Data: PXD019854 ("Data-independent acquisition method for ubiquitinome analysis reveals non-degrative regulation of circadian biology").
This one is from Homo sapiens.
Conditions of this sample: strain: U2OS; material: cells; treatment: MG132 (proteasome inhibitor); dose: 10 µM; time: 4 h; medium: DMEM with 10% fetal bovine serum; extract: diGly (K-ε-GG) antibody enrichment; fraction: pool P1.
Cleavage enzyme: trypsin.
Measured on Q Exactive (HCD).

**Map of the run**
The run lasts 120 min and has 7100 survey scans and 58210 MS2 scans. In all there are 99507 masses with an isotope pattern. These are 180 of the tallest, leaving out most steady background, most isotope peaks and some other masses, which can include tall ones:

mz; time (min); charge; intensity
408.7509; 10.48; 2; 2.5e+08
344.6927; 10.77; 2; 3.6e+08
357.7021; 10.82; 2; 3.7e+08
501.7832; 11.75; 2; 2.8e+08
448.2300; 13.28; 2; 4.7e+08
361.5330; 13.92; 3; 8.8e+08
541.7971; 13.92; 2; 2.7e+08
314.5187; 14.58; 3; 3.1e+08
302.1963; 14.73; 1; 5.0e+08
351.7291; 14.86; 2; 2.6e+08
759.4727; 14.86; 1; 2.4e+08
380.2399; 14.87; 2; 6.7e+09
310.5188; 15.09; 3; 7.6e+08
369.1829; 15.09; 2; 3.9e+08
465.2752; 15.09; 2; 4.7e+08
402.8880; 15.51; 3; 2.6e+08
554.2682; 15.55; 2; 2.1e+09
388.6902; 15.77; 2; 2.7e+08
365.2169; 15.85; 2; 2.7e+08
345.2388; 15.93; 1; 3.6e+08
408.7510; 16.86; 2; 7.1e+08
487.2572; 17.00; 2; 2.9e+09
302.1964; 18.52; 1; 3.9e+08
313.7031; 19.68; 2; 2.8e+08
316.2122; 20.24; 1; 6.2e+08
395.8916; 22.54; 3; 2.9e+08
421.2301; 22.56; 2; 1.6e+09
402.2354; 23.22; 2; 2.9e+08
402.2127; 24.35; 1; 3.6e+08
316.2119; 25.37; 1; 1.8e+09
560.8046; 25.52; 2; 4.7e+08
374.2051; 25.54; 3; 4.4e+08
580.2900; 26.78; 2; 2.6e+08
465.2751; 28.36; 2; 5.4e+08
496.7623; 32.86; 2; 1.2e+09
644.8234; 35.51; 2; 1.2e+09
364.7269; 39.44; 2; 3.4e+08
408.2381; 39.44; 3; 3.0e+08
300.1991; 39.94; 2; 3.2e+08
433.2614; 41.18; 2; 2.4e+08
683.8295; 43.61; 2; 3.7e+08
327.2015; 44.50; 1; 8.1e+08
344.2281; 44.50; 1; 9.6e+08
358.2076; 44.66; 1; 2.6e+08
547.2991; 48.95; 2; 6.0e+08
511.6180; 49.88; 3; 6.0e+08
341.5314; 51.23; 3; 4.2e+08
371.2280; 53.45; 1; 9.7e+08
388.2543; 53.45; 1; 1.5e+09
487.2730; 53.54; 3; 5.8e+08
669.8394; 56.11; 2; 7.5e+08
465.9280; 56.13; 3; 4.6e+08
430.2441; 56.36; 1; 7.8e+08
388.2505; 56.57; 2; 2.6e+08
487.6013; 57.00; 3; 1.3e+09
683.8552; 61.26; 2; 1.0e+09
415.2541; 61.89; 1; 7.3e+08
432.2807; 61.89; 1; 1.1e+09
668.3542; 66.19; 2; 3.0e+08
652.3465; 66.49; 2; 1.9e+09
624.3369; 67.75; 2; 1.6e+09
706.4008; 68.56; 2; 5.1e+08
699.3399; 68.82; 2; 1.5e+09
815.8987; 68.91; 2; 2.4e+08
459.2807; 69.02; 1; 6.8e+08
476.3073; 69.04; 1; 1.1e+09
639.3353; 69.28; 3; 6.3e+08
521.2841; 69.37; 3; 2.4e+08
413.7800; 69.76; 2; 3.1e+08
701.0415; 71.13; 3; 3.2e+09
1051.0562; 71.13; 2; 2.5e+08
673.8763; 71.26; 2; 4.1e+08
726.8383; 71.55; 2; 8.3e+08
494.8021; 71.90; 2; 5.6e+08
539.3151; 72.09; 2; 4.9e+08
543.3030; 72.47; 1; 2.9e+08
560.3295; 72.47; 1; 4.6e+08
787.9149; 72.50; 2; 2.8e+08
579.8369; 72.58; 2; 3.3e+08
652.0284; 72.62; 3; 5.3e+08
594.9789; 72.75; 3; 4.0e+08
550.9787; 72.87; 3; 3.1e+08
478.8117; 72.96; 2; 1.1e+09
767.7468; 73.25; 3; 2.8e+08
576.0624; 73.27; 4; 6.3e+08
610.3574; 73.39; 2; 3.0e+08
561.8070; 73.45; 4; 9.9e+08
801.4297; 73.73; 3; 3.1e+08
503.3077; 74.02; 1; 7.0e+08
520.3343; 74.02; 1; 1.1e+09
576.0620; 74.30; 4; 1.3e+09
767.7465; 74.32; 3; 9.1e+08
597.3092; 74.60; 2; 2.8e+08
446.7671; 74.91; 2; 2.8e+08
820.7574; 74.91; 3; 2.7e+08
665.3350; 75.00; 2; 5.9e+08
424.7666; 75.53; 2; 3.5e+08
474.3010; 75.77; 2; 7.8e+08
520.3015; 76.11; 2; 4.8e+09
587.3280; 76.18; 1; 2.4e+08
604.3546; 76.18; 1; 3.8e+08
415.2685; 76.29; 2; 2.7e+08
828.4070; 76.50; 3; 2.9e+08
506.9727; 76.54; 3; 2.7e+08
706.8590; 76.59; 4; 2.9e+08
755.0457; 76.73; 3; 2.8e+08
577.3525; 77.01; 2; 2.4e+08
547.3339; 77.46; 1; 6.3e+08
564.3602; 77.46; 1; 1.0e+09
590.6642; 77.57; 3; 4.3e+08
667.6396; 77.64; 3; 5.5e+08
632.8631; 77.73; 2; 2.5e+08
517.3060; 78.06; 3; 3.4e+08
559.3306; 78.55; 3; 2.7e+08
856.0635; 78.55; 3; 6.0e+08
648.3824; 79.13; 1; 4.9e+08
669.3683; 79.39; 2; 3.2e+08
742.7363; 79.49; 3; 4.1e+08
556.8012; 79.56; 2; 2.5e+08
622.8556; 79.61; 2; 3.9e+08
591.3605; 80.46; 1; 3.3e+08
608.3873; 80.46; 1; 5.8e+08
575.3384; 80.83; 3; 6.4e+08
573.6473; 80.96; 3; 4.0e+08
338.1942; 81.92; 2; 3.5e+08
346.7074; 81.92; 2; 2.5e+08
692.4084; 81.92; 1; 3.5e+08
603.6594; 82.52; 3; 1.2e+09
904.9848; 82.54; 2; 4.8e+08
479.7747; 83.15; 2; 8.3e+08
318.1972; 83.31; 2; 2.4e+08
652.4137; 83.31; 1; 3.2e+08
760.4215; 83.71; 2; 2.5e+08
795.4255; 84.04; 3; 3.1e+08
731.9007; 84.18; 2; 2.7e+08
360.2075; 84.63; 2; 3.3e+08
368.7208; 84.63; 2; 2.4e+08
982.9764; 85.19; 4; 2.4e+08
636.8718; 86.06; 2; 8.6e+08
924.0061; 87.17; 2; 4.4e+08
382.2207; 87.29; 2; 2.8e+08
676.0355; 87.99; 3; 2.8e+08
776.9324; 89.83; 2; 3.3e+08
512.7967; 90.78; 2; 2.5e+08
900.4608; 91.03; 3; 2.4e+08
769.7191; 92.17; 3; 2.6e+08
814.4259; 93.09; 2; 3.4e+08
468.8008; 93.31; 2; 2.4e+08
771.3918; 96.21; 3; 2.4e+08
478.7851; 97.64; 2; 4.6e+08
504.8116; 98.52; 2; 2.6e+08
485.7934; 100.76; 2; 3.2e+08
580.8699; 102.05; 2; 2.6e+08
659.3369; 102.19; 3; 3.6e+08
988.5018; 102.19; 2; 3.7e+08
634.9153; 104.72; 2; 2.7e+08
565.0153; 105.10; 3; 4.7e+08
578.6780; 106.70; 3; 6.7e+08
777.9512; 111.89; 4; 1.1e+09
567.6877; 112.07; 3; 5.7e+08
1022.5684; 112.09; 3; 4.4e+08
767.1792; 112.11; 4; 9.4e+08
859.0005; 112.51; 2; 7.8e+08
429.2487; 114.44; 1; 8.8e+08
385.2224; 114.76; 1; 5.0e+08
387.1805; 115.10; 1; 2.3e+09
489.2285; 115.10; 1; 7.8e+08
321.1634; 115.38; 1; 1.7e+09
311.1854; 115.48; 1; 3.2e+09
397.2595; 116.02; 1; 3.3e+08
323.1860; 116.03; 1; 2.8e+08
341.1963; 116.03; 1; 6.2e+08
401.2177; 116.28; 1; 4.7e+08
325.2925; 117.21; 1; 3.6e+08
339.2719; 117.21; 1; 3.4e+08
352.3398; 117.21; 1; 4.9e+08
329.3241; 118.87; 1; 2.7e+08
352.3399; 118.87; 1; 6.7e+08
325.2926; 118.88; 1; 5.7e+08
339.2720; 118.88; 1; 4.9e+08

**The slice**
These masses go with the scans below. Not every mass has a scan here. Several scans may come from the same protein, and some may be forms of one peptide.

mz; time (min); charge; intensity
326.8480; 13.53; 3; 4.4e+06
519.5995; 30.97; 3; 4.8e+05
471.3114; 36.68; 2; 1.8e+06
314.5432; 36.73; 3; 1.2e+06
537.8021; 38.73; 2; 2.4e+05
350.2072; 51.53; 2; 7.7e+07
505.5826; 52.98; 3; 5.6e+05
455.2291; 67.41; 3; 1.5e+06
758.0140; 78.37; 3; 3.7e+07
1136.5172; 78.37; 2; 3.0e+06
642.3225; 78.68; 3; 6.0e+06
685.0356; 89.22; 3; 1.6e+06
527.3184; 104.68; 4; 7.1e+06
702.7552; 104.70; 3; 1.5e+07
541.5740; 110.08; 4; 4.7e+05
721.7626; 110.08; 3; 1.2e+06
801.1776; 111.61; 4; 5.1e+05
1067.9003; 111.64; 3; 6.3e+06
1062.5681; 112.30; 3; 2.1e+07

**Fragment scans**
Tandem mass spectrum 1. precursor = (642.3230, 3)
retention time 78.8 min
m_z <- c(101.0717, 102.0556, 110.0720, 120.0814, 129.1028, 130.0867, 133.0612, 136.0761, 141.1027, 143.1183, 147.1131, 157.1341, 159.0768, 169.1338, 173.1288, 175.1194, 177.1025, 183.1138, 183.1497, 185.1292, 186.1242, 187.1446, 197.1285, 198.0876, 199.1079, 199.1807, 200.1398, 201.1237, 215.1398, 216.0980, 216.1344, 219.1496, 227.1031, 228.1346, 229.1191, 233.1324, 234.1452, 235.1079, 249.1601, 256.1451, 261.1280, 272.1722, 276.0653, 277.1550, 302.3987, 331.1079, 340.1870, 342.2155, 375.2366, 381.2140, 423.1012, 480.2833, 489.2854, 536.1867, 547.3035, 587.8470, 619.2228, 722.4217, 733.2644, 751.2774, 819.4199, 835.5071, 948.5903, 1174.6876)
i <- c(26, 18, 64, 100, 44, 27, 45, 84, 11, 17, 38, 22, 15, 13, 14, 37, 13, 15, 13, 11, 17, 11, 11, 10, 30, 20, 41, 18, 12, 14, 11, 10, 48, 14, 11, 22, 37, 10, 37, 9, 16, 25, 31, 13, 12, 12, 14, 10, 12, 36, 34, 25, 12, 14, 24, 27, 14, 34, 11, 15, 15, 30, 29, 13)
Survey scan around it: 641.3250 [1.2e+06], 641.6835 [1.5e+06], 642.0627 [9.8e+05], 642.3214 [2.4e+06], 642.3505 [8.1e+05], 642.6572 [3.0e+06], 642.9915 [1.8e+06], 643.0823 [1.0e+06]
Rank 1: DC[Carbamidomethyl]M[Oxidation]LTNPELLK[GG]VFSK - near certain, 99%
Annotated peaks:
| m/z | ion |
|---|---|
| 102.0556 | Imm-E |
| 120.0814 | Imm-F |
| 129.1028 | y1-H2O |
| 130.0867 | y1-NH3 |
| 147.1131 | y1 |
| 216.1344 | y2-H2O |
| 234.1452 | y2 |
| 276.0653 | b2 |
| 340.1870 | internal PEL |
| 381.2140 | y3 |
| 423.1012 | b3 |
| 480.2833 | y4 |
| 489.2854 | internal K[GG]VF |
| 536.1867 | b4 |
| 587.8470 | y9 2+ |
| 619.2228 | b5-H2O |
| 722.4217 | y5 |
| 733.2644 | b6-H2O |
| 751.2774 | b6 |
| 835.5071 | y6 |
| 948.5903 | y7 |
| 1174.6876 | y9 |

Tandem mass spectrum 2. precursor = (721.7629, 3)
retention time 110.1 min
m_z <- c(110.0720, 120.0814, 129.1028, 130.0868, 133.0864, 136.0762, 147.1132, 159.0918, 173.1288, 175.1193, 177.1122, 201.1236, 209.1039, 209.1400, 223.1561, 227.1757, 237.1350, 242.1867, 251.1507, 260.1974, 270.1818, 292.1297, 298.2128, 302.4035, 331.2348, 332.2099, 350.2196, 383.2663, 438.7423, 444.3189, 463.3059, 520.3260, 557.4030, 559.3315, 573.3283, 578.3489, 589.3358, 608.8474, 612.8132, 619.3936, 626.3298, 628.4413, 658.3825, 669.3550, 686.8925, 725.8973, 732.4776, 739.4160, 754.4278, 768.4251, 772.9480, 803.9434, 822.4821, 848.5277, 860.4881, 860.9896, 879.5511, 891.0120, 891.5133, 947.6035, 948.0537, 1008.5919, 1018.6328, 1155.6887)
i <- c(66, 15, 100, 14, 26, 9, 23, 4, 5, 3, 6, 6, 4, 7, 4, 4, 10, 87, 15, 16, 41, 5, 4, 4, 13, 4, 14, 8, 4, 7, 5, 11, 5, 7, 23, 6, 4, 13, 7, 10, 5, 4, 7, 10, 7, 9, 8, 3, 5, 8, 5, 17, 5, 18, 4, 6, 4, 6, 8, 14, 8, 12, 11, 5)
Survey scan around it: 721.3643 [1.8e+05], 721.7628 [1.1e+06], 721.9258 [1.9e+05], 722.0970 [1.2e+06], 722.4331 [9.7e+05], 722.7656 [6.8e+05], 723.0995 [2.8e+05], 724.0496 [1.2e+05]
Rank 1: [Carbamidomethyl]-VLLHVLFEHAVGYALLALK - toss-up, 60%; something unlisted - toss-up, 40%
Annotated peaks:
| m/z | ion |
|---|---|
| 110.0720 | Imm-H |
| 120.0814 | Imm-F |
| 129.1028 | a1 |
| 130.0868 | y1-NH3 |
| 136.0762 | Imm-Y |
| 147.1132 | y1 |
| 209.1039 | internal HA |
| 209.1400 | internal HV-CO |
| 223.1561 | internal LH-CO |
| 227.1757 | internal LL |
| 237.1350 | internal HV |
| 242.1867 | a2 |
| 251.1507 | internal LH |
| 260.1974 | y2 |
| 270.1818 | b2 |
| 292.1297 | internal GYA |
| 298.2128 | internal ALL |
| 331.2348 | y3 |
| 350.2196 | internal LHV |
| 383.2663 | b3 |
| 444.3189 | y4 |
| 463.3059 | internal LLHV |
| 520.3260 | b4 |
| 557.4030 | y5 |
| 573.3283 | b9 2+ |
| 578.3489 | y11 2+ |
| 608.8474 | b10 2+ |
| 619.3936 | b5 |
| 628.4413 | y6 |
| 658.3825 | b11 2+ |
| 686.8925 | b12 2+ |
| 732.4776 | b6 |
| 768.4251 | b13 2+ |
| 772.9480 | y14 2+ |
| 803.9434 | b14 2+ |
| 822.4821 | y15 2+ |
| 848.5277 | y8 |
| 860.4881 | b15 2+ |
| 860.9896 | b15 2+ iso1 |
| 879.5511 | b7 |
| 891.0120 | y16 2+ |
| 891.5133 | y16 2+ iso1 |
| 947.6035 | y9 |
| 1008.5919 | b8 |
| 1018.6328 | y10 |
| 1155.6887 | y11 |

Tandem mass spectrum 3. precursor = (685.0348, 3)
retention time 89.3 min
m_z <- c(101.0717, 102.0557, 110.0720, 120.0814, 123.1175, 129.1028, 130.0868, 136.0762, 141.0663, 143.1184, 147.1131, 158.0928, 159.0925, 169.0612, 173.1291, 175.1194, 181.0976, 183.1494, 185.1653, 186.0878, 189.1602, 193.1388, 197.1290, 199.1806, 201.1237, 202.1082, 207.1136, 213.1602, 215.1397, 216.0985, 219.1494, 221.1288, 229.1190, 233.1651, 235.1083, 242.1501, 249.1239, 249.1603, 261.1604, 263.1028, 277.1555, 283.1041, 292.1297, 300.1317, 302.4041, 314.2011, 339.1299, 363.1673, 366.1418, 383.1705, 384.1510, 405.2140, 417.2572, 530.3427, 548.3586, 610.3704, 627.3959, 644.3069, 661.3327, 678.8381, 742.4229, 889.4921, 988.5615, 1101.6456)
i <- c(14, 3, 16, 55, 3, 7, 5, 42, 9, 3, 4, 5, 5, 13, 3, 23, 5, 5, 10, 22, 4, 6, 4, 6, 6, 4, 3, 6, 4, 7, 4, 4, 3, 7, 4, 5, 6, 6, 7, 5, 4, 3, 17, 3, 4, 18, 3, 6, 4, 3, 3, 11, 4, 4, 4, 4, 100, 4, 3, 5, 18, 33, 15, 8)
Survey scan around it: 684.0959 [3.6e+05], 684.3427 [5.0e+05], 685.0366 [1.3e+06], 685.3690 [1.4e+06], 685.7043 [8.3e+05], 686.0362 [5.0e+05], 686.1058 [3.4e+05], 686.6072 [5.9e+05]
Rank 1: ANNTFLYQLVFDPIK[GG]R - near certain, 99%
Annotated peaks:
| m/z | ion |
|---|---|
| 101.0717 | Imm-Q |
| 120.0814 | Imm-F |
| 136.0762 | Imm-Y |
| 158.0928 | a2 |
| 169.0612 | b2-NH3 |
| 175.1194 | y1 |
| 185.1653 | internal LV-CO |
| 186.0878 | b2 |
| 213.1602 | internal LV |
| 216.0985 | internal NT |
| 221.1288 | internal TF-CO |
| 233.1651 | internal FL-CO |
| 235.1083 | internal FD-CO |
| 242.1501 | internal QL |
| 249.1239 | internal TF |
| 249.1603 | internal LY-CO |
| 261.1604 | internal FL |
| 263.1028 | internal FD |
| 277.1555 | internal LY |
| 283.1041 | b3-NH3 |
| 292.1297 | internal YQ |
| 300.1317 | b3 |
| 314.2011 | y4 2+ |
| 363.1673 | internal NTF |
| 383.1705 | b4-H2O |
| 384.1510 | b4-NH3 |
| 405.2140 | internal LYQ |
| 417.2572 | y2 |
| 530.3427 | y3 |
| 610.3704 | y4-NH3 |
| 627.3959 | y4 |
| 644.3069 | b6-NH3 |
| 661.3327 | b6 |
| 742.4229 | y5 |
| 889.4921 | y6 |
| 988.5615 | y7 |
| 1101.6456 | y8 |

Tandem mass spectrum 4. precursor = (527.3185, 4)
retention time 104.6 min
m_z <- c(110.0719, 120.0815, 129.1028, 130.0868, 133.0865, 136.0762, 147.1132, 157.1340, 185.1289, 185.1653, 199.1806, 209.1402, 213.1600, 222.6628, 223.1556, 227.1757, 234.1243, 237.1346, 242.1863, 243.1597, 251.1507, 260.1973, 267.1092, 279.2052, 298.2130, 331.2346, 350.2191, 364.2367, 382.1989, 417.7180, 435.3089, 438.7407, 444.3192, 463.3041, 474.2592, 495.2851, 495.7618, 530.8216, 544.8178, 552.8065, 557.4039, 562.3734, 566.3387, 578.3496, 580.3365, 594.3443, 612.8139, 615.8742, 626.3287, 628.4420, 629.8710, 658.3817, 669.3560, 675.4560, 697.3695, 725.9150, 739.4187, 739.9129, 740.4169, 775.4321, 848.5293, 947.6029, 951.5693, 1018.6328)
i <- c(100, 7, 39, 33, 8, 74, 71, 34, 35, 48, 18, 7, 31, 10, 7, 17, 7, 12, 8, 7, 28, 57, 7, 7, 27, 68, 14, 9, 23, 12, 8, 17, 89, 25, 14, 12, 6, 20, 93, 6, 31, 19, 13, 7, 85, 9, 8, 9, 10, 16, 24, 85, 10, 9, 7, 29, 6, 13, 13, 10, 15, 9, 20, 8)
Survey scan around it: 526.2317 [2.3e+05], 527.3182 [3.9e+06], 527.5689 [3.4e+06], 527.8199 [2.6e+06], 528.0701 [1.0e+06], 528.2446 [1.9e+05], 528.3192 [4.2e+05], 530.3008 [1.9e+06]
Rank 1: VLLHVLFEHAVGYALLALK - near certain, 99%
Annotated peaks:
| m/z | ion |
|---|---|
| 110.0719 | Imm-H |
| 120.0815 | Imm-F |
| 129.1028 | y1-H2O |
| 130.0868 | y1-NH3 |
| 136.0762 | Imm-Y |
| 147.1132 | y1 |
| 157.1340 | internal AL-CO |
| 185.1289 | internal AL |
| 185.1653 | a2 |
| 199.1806 | internal LL-CO |
| 209.1402 | internal HV-CO |
| 213.1600 | b2 |
| 222.6628 | y4 2+ |
| 223.1556 | internal LH-CO |
| 227.1757 | internal LL |
| 237.1346 | internal HV |
| 242.1863 | y2-H2O |
| 251.1507 | internal LH |
| 260.1973 | y2 |
| 267.1092 | internal EH |
| 279.2052 | y5 2+ |
| 298.2130 | internal ALL |
| 331.2346 | y3 |
| 350.2191 | internal LHV |
| 364.2367 | internal LLH |
| 435.3089 | a4 |
| 444.3192 | y4 |
| 463.3041 | b4 |
| 544.8178 | b9 2+ |
| 557.4039 | y5 |
| 562.3734 | b5 |
| 578.3496 | y11 2+ |
| 580.3365 | b10 2+ |
| 594.3443 | y16 3+ |
| 628.4420 | y6 |
| 629.8710 | b11 2+ |
| 658.3817 | b12 2+ |
| 675.4560 | b6 |
| 739.9129 | b13 2+ |
| 740.4169 | b13 2+ iso1 |
| 775.4321 | b14 2+ |
| 848.5293 | y8 |
| 947.6029 | y9 |
| 951.5693 | b8 |
| 1018.6328 | y10 |

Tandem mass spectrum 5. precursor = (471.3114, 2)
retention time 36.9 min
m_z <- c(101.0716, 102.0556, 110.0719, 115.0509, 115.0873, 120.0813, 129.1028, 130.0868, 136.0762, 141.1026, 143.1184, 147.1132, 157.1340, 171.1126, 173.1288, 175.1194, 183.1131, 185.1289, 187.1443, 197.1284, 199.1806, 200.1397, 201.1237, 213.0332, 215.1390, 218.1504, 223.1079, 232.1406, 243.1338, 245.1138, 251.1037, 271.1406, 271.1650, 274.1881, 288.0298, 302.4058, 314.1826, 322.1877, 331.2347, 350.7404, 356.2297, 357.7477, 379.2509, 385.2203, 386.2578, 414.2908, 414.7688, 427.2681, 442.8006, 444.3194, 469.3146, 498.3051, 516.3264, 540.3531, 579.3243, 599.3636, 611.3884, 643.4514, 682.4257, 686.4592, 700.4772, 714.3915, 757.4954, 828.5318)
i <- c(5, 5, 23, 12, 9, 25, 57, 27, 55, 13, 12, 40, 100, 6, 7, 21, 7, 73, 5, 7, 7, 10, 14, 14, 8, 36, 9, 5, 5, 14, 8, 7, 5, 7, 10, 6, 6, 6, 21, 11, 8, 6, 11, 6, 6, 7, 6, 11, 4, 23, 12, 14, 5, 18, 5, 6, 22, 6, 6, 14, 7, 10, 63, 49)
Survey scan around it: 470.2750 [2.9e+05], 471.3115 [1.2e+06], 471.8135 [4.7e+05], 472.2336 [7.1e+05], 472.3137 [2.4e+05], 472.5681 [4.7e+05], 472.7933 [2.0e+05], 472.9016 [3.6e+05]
Rank 1: LAAK[GG]LLAK - near certain, 99%
Annotated peaks:
| m/z | ion |
|---|---|
| 129.1028 | y1-H2O |
| 130.0868 | y1-NH3 |
| 147.1132 | y1 |
| 157.1340 | a2 |
| 185.1289 | b2 |
| 200.1397 | y2-H2O |
| 201.1237 | y2-NH3 |
| 218.1504 | y2 |
| 314.1826 | internal AK[GG] |
| 331.2347 | y3 |
| 356.2297 | internal K[GG]L |
| 379.2509 | y6 2+ |
| 385.2203 | internal AAK[GG] |
| 414.7688 | y7 2+ |
| 427.2681 | internal AK[GG]L |
| 444.3194 | y4 |
| 469.3146 | internal K[GG]LL |
| 498.3051 | b4 |
| 540.3531 | internal AK[GG]LL |
| 611.3884 | b5 |
| 686.4592 | y5 |
| 757.4954 | y6 |
| 828.5318 | y7 |

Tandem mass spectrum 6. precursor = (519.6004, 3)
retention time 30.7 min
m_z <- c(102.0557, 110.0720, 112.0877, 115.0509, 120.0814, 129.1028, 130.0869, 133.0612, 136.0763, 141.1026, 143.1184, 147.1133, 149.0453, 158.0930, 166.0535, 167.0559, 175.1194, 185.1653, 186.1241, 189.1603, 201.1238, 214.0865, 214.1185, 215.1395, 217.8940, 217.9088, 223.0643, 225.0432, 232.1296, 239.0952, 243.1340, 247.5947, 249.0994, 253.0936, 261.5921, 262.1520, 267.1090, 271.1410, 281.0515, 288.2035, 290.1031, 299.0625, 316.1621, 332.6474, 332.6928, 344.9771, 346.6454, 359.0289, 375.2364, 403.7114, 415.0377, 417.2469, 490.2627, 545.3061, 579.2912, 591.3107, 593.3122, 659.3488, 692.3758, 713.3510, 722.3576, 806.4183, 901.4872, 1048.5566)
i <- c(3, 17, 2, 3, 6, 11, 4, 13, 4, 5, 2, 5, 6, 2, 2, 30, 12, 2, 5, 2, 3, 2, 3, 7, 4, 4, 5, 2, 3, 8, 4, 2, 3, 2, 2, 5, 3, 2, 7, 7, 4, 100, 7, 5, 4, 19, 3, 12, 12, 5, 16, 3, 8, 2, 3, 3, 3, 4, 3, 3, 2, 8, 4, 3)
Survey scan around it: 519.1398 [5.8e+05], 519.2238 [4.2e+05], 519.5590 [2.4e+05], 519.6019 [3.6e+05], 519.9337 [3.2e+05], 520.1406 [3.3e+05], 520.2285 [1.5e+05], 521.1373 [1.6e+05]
Rank 1: LEEHFK[GG]NQELR - near certain, 99%
Annotated peaks:
| m/z | ion |
|---|---|
| 102.0557 | Imm-E |
| 110.0720 | Imm-H |
| 112.0877 | Imm-R-NH3 |
| 120.0814 | Imm-F |
| 158.0930 | y1-NH3 |
| 175.1194 | y1 |
| 215.1395 | a2 |
| 243.1340 | b2 |
| 288.2035 | y2 |
| 417.2469 | y3 |
| 545.3061 | y4 |
| 593.3122 | y8 2+ |
| 659.3488 | y5 |
| 713.3510 | y10-H2O 2+ |
| 722.3576 | y10 2+ |
| 901.4872 | y6 |
| 1048.5566 | y7 |

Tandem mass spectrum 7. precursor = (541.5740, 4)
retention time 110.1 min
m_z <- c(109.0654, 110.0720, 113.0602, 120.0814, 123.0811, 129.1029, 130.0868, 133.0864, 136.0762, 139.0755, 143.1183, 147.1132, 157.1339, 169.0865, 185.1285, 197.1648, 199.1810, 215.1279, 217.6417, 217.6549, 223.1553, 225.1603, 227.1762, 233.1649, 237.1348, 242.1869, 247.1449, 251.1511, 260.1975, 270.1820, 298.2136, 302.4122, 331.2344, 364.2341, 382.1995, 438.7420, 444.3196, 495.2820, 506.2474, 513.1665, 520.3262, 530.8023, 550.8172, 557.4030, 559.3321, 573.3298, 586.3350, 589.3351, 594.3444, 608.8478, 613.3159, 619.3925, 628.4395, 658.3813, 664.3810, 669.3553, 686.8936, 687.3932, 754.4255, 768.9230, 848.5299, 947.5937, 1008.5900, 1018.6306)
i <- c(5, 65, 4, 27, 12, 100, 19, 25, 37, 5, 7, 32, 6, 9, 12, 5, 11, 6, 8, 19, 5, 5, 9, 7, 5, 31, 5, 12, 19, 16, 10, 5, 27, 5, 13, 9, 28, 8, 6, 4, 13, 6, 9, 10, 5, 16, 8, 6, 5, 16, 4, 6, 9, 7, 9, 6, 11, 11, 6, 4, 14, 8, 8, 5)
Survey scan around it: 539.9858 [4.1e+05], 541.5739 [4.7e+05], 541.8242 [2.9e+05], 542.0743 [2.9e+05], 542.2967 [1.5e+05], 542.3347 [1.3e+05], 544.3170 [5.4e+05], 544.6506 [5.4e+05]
Against scan 4, the neutral mass is about 57.02 Da heavier. Recurring here: scan 4's y3, y4, y5, y6, y8, y9, y10 and y16 3+. Moved by the same mass, divided by the ion's charge: that scan's b2 to 270.1820, b4 to 520.3262, b5 to 619.3925, b8 to 1008.5900, b9 2+ to 573.3298.
Rank 1: [Carbamidomethyl]-VLLHVLFEHAVGYALLALK - likely, 70%; something unlisted - long shot, 30%
Annotated peaks:
| m/z | ion |
|---|---|
| 110.0720 | Imm-H |
| 120.0814 | Imm-F |
| 129.1029 | a1 |
| 130.0868 | y1-NH3 |
| 136.0762 | Imm-Y |
| 147.1132 | y1 |
| 157.1339 | internal AL-CO |
| 185.1285 | internal AL |
| 199.1810 | internal LL-CO |
| 223.1553 | internal LH-CO |
| 227.1762 | internal LL |
| 237.1348 | internal HV |
| 242.1869 | a2 |
| 251.1511 | internal LH |
| 260.1975 | y2 |
| 270.1820 | b2 |
| 298.2136 | internal ALL |
| 331.2344 | y3 |
| 364.2341 | internal LLH |
| 444.3196 | y4 |
| 520.3262 | b4 |
| 557.4030 | y5 |
| 573.3298 | b9 2+ |
| 594.3444 | y16 3+ |
| 608.8478 | b10 2+ |
| 619.3925 | b5 |
| 628.4395 | y6 |
| 658.3813 | b11 2+ |
| 686.8936 | b12 2+ |
| 687.3932 | b12 2+ iso1 |
| 848.5299 | y8 |
| 947.5937 | y9 |
| 1008.5900 | b8 |
| 1018.6306 | y10 |

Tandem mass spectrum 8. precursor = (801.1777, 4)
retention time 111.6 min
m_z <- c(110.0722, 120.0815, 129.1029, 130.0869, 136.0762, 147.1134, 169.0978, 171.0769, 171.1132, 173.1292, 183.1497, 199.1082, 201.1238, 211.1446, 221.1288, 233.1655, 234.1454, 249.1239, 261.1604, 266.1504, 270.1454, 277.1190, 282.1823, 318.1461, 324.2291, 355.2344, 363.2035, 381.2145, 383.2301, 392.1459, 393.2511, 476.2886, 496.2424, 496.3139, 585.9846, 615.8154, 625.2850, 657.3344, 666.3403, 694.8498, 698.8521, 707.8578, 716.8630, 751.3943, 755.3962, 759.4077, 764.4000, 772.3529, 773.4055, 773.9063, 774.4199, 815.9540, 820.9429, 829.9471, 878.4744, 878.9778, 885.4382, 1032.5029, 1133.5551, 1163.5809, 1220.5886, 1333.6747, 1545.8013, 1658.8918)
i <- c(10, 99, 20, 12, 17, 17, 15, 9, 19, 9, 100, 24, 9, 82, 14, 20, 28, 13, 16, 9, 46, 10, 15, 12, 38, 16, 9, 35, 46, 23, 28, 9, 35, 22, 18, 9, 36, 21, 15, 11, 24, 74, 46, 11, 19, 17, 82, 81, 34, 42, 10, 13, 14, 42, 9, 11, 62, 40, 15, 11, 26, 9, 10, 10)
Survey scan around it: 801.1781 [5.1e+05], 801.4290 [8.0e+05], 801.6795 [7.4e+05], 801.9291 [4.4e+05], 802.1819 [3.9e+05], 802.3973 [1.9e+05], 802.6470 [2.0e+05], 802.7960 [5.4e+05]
Rank 1: TPAIIYSVHTM[Oxidation]TTLIPILSTFLFEDFSK - near certain, 99%
Annotated peaks:
| m/z | ion |
|---|---|
| 110.0722 | Imm-H |
| 120.0815 | Imm-F |
| 129.1029 | y1-H2O |
| 130.0869 | y1-NH3 |
| 136.0762 | Imm-Y |
| 147.1134 | y1 |
| 169.0978 | internal PA |
| 171.1132 | a2 |
| 173.1292 | internal LS-CO |
| 183.1497 | internal IP-CO |
| 199.1082 | b2 |
| 201.1238 | internal LS |
| 211.1446 | internal IP |
| 221.1288 | internal TF-CO |
| 233.1655 | internal FL-CO |
| 234.1454 | y2 |
| 249.1239 | internal TF |
| 261.1604 | internal FL |
| 270.1454 | b3 |
| 277.1190 | internal FE |
| 282.1823 | internal PAI |
| 324.2291 | internal LIP |
| 355.2344 | a4 |
| 363.2035 | y3-H2O |
| 381.2145 | y3 |
| 383.2301 | b4 |
| 392.1459 | internal FED |
| 496.2424 | y4 |
| 496.3139 | b5 |
| 615.8154 | b11 2+ |
| 625.2850 | y5 |
| 657.3344 | b12-H2O 2+ |
| 666.3403 | b12 2+ |
| 707.8578 | b13-H2O 2+ |
| 716.8630 | b13 2+ |
| 764.4000 | b14-H2O 2+ |
| 772.3529 | y6 |
| 773.4055 | b14 2+ |
| 773.9063 | b14 2+ iso1 |
| 820.9429 | b15-H2O 2+ |
| 829.9471 | b15 2+ |
| 878.4744 | b16 2+ |
| 878.9778 | b16 2+ iso1 |
| 885.4382 | y7 |
| 1032.5029 | y8 |
| 1133.5551 | y9 |
| 1220.5886 | y10 |
| 1333.6747 | y11 |
| 1545.8013 | b14 |
| 1658.8918 | b15 |

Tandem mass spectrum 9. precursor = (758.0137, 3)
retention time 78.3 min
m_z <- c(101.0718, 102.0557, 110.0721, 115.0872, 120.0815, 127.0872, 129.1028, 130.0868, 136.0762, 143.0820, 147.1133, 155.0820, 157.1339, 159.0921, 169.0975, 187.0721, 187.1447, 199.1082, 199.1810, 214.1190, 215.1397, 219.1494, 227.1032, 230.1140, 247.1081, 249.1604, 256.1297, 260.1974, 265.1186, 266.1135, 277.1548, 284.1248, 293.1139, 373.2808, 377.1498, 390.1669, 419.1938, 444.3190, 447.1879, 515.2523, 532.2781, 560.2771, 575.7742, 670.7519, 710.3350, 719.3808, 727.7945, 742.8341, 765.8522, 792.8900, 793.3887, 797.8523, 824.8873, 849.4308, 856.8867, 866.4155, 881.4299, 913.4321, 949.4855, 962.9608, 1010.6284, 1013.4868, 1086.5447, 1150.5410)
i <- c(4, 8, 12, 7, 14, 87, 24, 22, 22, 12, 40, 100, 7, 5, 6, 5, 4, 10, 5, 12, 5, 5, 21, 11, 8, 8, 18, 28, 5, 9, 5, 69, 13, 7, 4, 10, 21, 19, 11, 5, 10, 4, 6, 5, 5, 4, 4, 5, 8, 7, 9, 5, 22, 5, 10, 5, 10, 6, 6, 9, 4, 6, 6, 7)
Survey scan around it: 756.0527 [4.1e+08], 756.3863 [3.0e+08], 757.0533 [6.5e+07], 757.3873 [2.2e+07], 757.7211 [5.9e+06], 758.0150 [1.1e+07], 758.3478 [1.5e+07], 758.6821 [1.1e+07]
Rank 1: GPEYLTQM[Oxidation]WHFM[Oxidation]C[Carbamidomethyl]DALIK - near certain, 99%
Annotated peaks:
| m/z | ion |
|---|---|
| 101.0718 | Imm-Q |
| 102.0557 | Imm-E |
| 110.0721 | Imm-H |
| 120.0815 | Imm-F |
| 127.0872 | a2 |
| 129.1028 | y1-H2O |
| 130.0868 | y1-NH3 |
| 136.0762 | Imm-Y |
| 147.1133 | y1 |
| 155.0820 | b2 |
| 159.0921 | Imm-W |
| 187.0721 | internal DA |
| 187.1447 | y3 2+ |
| 199.1082 | internal PE-CO |
| 215.1397 | internal LT |
| 227.1032 | internal PE |
| 230.1140 | internal TQ |
| 249.1604 | internal YL-CO |
| 256.1297 | a3 |
| 260.1974 | y2 |
| 265.1186 | internal EY-CO |
| 266.1135 | b3-H2O |
| 277.1548 | internal YL |
| 284.1248 | b3 |
| 293.1139 | internal EY |
| 373.2808 | y3 |
| 377.1498 | internal TQM[Oxidation] |
| 390.1669 | internal PEY |
| 419.1938 | a4 |
| 444.3190 | y4 |
| 447.1879 | b4 |
| 532.2781 | a5 |
| 560.2771 | b5 |
| 575.7742 | y9 2+ |
| 719.3808 | y6 |
| 797.8523 | y12-NH3 2+ |
| 824.8873 | y13-CH4SO 2+ |
| 856.8867 | y13 2+ |
| 866.4155 | y7 |
| 881.4299 | y14-CH4SO 2+ |
| 913.4321 | y14 2+ |
| 949.4855 | y8-CH4SO |
| 1013.4868 | y8 |
| 1086.5447 | y9-CH4SO |
| 1150.5410 | y9 |

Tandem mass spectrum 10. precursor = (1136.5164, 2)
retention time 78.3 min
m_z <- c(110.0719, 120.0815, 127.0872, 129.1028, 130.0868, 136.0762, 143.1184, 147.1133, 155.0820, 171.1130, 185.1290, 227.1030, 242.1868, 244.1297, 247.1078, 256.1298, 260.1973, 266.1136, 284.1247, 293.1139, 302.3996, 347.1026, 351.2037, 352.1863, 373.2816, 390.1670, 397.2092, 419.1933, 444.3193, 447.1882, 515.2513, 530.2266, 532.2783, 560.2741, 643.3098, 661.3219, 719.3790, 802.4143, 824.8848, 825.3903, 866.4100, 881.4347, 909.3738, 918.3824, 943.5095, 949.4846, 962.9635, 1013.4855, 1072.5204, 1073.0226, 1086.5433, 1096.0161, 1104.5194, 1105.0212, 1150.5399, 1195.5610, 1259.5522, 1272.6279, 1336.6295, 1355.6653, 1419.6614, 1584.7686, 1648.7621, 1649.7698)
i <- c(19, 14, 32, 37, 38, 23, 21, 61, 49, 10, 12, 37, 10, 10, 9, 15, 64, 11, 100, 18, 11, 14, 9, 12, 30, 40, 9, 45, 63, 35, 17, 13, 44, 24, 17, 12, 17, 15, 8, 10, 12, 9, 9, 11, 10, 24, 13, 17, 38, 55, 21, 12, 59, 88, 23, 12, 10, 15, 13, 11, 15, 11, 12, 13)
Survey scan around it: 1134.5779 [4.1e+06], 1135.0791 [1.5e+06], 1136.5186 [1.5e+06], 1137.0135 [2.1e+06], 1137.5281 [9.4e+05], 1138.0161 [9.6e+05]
Same neutral mass as scan 9, at another charge and at about the same time. Shared peaks include scan 9's y1, y2, y3, y4, y6, y7, y8 and y9.
Rank 1: GPEYLTQM[Oxidation]WHFM[Oxidation]C[Carbamidomethyl]DALIK - near certain, 99%
Annotated peaks:
| m/z | ion |
|---|---|
| 110.0719 | Imm-H |
| 120.0815 | Imm-F |
| 127.0872 | a2 |
| 129.1028 | y1-H2O |
| 130.0868 | y1-NH3 |
| 136.0762 | Imm-Y |
| 147.1133 | y1 |
| 155.0820 | b2 |
| 185.1290 | internal AL |
| 227.1030 | internal PE |
| 242.1868 | y2-H2O |
| 256.1298 | a3 |
| 260.1973 | y2 |
| 266.1136 | b3-H2O |
| 284.1247 | b3 |
| 293.1139 | internal EY |
| 347.1026 | internal C[Carbamidomethyl]DA |
| 373.2816 | y3 |
| 390.1670 | internal PEY |
| 419.1933 | a4 |
| 444.3193 | y4 |
| 447.1882 | b4 |
| 532.2783 | a5 |
| 560.2741 | b5 |
| 643.3098 | b6-H2O |
| 661.3219 | b6 |
| 719.3790 | y6 |
| 802.4143 | y7-CH4SO |
| 866.4100 | y7 |
| 949.4846 | y8-CH4SO |
| 1013.4855 | y8 |
| 1086.5433 | y9-CH4SO |
| 1104.5194 | p-CH4SO 2+ |
| 1105.0212 | p-CH4SO 2+ iso1 |
| 1150.5399 | y9 |
| 1195.5610 | b10-CH4SO |
| 1259.5522 | b10 |
| 1272.6279 | y10-CH4SO |
| 1336.6295 | y10 |
| 1419.6614 | y11-CH4SO |
| 1648.7621 | y13-CH4SO |
| 1649.7698 | y13-CH4SO iso1 |

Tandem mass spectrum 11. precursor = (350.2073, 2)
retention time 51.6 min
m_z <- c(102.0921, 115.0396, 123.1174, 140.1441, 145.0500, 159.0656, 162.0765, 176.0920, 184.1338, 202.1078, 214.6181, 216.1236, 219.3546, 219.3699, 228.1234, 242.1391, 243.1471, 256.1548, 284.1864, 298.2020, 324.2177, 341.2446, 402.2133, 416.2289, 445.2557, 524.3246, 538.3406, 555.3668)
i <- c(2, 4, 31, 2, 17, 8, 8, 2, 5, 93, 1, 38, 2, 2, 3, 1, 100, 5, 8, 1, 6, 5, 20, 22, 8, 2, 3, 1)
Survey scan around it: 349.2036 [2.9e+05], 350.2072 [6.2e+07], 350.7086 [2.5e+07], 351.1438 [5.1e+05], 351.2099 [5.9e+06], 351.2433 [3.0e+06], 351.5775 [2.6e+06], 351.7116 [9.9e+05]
Rank 1: none found

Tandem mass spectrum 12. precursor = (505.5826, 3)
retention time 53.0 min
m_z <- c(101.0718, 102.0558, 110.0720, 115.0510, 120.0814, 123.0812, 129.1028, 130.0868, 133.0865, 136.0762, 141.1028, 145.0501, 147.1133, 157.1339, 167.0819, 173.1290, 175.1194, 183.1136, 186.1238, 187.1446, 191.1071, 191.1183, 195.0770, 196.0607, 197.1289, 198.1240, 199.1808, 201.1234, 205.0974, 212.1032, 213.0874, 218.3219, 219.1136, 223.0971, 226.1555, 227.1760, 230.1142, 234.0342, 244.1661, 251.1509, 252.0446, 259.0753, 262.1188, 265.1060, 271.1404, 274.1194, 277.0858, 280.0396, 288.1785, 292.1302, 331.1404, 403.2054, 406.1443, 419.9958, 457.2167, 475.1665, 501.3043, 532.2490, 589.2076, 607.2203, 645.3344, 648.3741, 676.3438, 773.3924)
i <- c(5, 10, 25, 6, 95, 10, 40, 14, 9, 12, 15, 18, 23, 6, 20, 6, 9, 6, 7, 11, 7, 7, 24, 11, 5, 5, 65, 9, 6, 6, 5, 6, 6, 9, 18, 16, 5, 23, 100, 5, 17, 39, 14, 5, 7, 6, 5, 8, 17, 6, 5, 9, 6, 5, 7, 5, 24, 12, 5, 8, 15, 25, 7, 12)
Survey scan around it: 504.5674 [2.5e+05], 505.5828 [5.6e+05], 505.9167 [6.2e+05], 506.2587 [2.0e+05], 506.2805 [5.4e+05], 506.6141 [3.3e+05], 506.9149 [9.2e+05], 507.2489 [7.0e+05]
Rank 1: EM[Oxidation]FNSK[GG]FGSIPK - very likely, 90%
Annotated peaks:
| m/z | ion |
|---|---|
| 102.0558 | a1 |
| 120.0814 | Imm-F |
| 129.1028 | y1-H2O |
| 130.0868 | y1-NH3 |
| 147.1133 | y1 |
| 213.0874 | b2-CH4SO |
| 226.1555 | y2-H2O |
| 244.1661 | y2 |
| 259.0753 | b2-H2O |
| 274.1194 | internal FGS-H2O |
| 277.0858 | b2 |
| 292.1302 | internal FGS |
| 406.1443 | b3-H2O |
| 501.3043 | y5 |
| 607.2203 | b5-H2O |
| 648.3741 | y6 |

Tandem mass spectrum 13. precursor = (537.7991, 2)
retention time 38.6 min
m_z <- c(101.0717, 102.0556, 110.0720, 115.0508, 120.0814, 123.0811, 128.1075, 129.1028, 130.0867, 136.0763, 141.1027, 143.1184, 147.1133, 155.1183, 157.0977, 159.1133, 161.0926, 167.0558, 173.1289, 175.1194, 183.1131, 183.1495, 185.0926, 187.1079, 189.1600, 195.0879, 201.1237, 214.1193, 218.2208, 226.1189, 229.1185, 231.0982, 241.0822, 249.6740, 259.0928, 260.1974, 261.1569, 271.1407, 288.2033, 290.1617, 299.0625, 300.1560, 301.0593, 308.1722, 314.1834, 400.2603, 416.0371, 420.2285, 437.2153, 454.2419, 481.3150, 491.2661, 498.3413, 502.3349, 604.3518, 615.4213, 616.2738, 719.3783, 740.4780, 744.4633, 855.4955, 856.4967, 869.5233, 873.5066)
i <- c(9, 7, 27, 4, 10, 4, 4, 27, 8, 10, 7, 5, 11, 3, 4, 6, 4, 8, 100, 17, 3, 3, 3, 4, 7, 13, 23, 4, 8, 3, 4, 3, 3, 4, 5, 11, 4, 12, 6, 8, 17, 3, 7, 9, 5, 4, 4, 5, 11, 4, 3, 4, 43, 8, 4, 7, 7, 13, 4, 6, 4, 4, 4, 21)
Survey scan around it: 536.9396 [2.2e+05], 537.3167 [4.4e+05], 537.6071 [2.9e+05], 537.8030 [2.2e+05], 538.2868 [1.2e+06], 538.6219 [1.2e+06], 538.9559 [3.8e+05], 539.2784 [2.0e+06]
Rank 1: LK[GG]DIAC[Carbamidomethyl]LK - very likely, 90%
Annotated peaks:
| m/z | ion |
|---|---|
| 129.1028 | y1-H2O |
| 130.0867 | y1-NH3 |
| 147.1133 | y1 |
| 260.1974 | y2 |
| 420.2285 | y3 |
| 491.2661 | y4 |
| 604.3518 | y5 |
| 719.3783 | y6 |

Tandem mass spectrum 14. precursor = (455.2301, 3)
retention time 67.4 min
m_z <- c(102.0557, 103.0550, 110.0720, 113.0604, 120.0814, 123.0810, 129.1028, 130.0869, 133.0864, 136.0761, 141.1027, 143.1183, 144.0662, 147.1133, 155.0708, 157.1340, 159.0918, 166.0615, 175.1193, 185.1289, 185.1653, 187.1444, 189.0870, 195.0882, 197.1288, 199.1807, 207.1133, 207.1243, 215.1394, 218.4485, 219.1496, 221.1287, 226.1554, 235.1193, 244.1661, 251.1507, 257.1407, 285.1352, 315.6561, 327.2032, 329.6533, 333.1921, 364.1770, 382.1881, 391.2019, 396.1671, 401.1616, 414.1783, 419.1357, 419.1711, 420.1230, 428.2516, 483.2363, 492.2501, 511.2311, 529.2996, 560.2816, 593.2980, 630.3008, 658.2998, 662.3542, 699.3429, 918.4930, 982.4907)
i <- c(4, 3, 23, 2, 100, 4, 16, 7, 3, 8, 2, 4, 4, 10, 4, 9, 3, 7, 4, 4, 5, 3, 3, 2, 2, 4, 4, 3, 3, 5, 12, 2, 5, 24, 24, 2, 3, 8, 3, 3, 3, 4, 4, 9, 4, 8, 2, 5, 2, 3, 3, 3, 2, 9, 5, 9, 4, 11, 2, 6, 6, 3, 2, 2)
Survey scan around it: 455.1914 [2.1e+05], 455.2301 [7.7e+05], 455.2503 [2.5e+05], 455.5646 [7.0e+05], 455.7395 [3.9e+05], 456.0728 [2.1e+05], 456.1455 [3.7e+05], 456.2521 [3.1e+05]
Rank 1: FPHFEITTM[Oxidation]PK - near certain, 99%
Annotated peaks:
| m/z | ion |
|---|---|
| 102.0557 | Imm-E |
| 110.0720 | Imm-H |
| 120.0814 | Imm-F |
| 129.1028 | y1-H2O |
| 130.0869 | y1-NH3 |
| 147.1133 | y1 |
| 187.1444 | internal IT-CO |
| 197.1288 | internal IT-H2O |
| 207.1243 | internal PH-CO |
| 215.1394 | internal IT |
| 226.1554 | y2-H2O |
| 235.1193 | internal PH |
| 244.1661 | y2 |
| 257.1407 | internal HF-CO |
| 285.1352 | internal HF |
| 327.2032 | y3-CH4SO |
| 329.6533 | b5 2+ |
| 364.1770 | b3-H2O |
| 382.1881 | b3 |
| 391.2019 | y3 |
| 396.1671 | internal HFE-H2O |
| 414.1783 | internal HFE |
| 428.2516 | y4-CH4SO |
| 483.2363 | y8-NH3 2+ |
| 492.2501 | y4 |
| 511.2311 | internal PHFE |
| 529.2996 | y5-CH4SO |
| 560.2816 | y9 2+ |
| 593.2980 | y5 |
| 630.3008 | a5 |
| 658.2998 | b5 |
| 918.4930 | y8-CH4SO |
| 982.4907 | y8 |

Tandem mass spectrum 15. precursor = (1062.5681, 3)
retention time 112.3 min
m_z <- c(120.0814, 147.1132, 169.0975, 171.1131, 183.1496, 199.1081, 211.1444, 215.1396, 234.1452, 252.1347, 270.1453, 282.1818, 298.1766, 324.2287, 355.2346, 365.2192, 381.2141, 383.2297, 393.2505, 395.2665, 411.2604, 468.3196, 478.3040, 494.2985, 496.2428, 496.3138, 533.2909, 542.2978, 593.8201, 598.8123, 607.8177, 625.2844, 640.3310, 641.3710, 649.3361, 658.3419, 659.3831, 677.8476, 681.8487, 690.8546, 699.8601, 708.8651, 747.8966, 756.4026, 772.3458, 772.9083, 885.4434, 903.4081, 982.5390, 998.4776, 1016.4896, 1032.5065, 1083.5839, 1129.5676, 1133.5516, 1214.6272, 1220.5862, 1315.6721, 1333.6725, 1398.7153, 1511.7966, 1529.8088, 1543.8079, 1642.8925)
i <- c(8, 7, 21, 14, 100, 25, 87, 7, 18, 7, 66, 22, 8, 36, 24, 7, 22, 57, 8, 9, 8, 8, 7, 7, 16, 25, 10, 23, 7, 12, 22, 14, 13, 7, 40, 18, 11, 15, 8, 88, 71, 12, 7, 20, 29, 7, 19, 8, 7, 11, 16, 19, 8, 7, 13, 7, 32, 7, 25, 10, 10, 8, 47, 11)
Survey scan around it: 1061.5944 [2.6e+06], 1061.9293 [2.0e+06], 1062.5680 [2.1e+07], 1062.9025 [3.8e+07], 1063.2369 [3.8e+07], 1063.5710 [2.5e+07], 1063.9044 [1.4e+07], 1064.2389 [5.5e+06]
Against scan 8, the neutral mass is about 16.00 Da lighter. The peaks in common include that scan's y4, y5, y6, y7, y8, y9, y10 and y11. Shifted by that mass, divided by the ion's charge: scan 8's b11 2+ to 607.8177, b12 2+ to 658.3419, b13 2+ to 708.8651, b14 to 1529.8088, b15 to 1642.8925.
Rank 1: TPAIIYSVHTMTTLIPILSTFLFEDFSK - near certain, 99%
Annotated peaks:
| m/z | ion |
|---|---|
| 120.0814 | Imm-F |
| 147.1132 | y1 |
| 169.0975 | internal PA |
| 171.1131 | a2 |
| 183.1496 | internal IP-CO |
| 199.1081 | b2 |
| 211.1444 | internal IP |
| 215.1396 | internal TL |
| 234.1452 | y2 |
| 252.1347 | b3-H2O |
| 270.1453 | b3 |
| 282.1818 | internal PAI |
| 324.2287 | internal LIP |
| 355.2346 | a4 |
| 365.2192 | b4-H2O |
| 381.2141 | y3 |
| 383.2297 | b4 |
| 395.2665 | internal PAII |
| 411.2604 | internal PILS |
| 468.3196 | a5 |
| 478.3040 | b5-H2O |
| 496.2428 | y4 |
| 496.3138 | b5 |
| 533.2909 | b10-H2O 2+ |
| 542.2978 | b10 2+ |
| 598.8123 | b11-H2O 2+ |
| 607.8177 | b11 2+ |
| 625.2844 | y5 |
| 641.3710 | b6-H2O |
| 649.3361 | b12-H2O 2+ |
| 658.3419 | b12 2+ |
| 659.3831 | b6 |
| 699.8601 | b13-H2O 2+ |
| 708.8651 | b13 2+ |
| 756.4026 | b14-H2O 2+ |
| 772.3458 | y6 |
| 885.4434 | y7 |
| 982.5390 | b9 |
| 1032.5065 | y8 |
| 1083.5839 | b10 |
| 1133.5516 | y9 |
| 1214.6272 | b11 |
| 1220.5862 | y10 |
| 1315.6721 | b12 |
| 1333.6725 | y11 |
| 1398.7153 | b13-H2O |
| 1511.7966 | b14-H2O |
| 1529.8088 | b14 |
| 1543.8079 | y13 |
| 1642.8925 | b15 |

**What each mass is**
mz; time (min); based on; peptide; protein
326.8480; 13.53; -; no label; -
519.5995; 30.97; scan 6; LEEHFK[GG]NQELR; IPO5
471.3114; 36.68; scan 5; LAAK[GG]LLAK; GALK2
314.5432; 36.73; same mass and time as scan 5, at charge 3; LAAK[GG]LLAK; GALK2
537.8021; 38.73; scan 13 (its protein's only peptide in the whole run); LK[GG]DIAC[Carbamidomethyl]LK; FAM72A (or a close relative) (rests on one peptide)
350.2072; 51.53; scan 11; no label; -
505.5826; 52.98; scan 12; EM[Oxidation]FNSK[GG]FGSIPK; GALK2
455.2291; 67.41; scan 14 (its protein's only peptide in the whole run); FPHFEITTM[Oxidation]PK; BCORL1 (rests on one peptide)
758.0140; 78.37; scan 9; GPEYLTQM[Oxidation]WHFM[Oxidation]C[Carbamidomethyl]DALIK; IPO5
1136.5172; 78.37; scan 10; GPEYLTQM[Oxidation]WHFM[Oxidation]C[Carbamidomethyl]DALIK; IPO5
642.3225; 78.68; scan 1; DC[Carbamidomethyl]M[Oxidation]LTNPELLK[GG]VFSK; TUBGCP2
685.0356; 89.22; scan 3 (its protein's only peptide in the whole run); ANNTFLYQLVFDPIK[GG]R; EXO1 (rests on one peptide)
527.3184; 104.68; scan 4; VLLHVLFEHAVGYALLALK; NOP56
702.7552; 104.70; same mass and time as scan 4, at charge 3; VLLHVLFEHAVGYALLALK; NOP56
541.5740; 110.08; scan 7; [Carbamidomethyl]-VLLHVLFEHAVGYALLALK (uncertain); NOP56, if the peptide is right
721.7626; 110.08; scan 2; [Carbamidomethyl]-VLLHVLFEHAVGYALLALK (uncertain); NOP56, if the peptide is right
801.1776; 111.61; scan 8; TPAIIYSVHTM[Oxidation]TTLIPILSTFLFEDFSK; TMEM97
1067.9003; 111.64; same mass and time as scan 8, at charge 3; TPAIIYSVHTM[Oxidation]TTLIPILSTFLFEDFSK; TMEM97
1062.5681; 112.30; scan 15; TPAIIYSVHTMTTLIPILSTFLFEDFSK; TMEM97

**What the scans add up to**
- Scans 5 and 12: 2 peptides of N-acetylgalactosamine kinase (GALK2, Q01415). These scans cover residues 24-35 and 249-256 of its 458 residues.
- Scans 6, 9 and 10: 2 peptides of Importin-5 (IPO5, O00410). These scans cover residues 738-755 and 801-811 of its 1097 residues.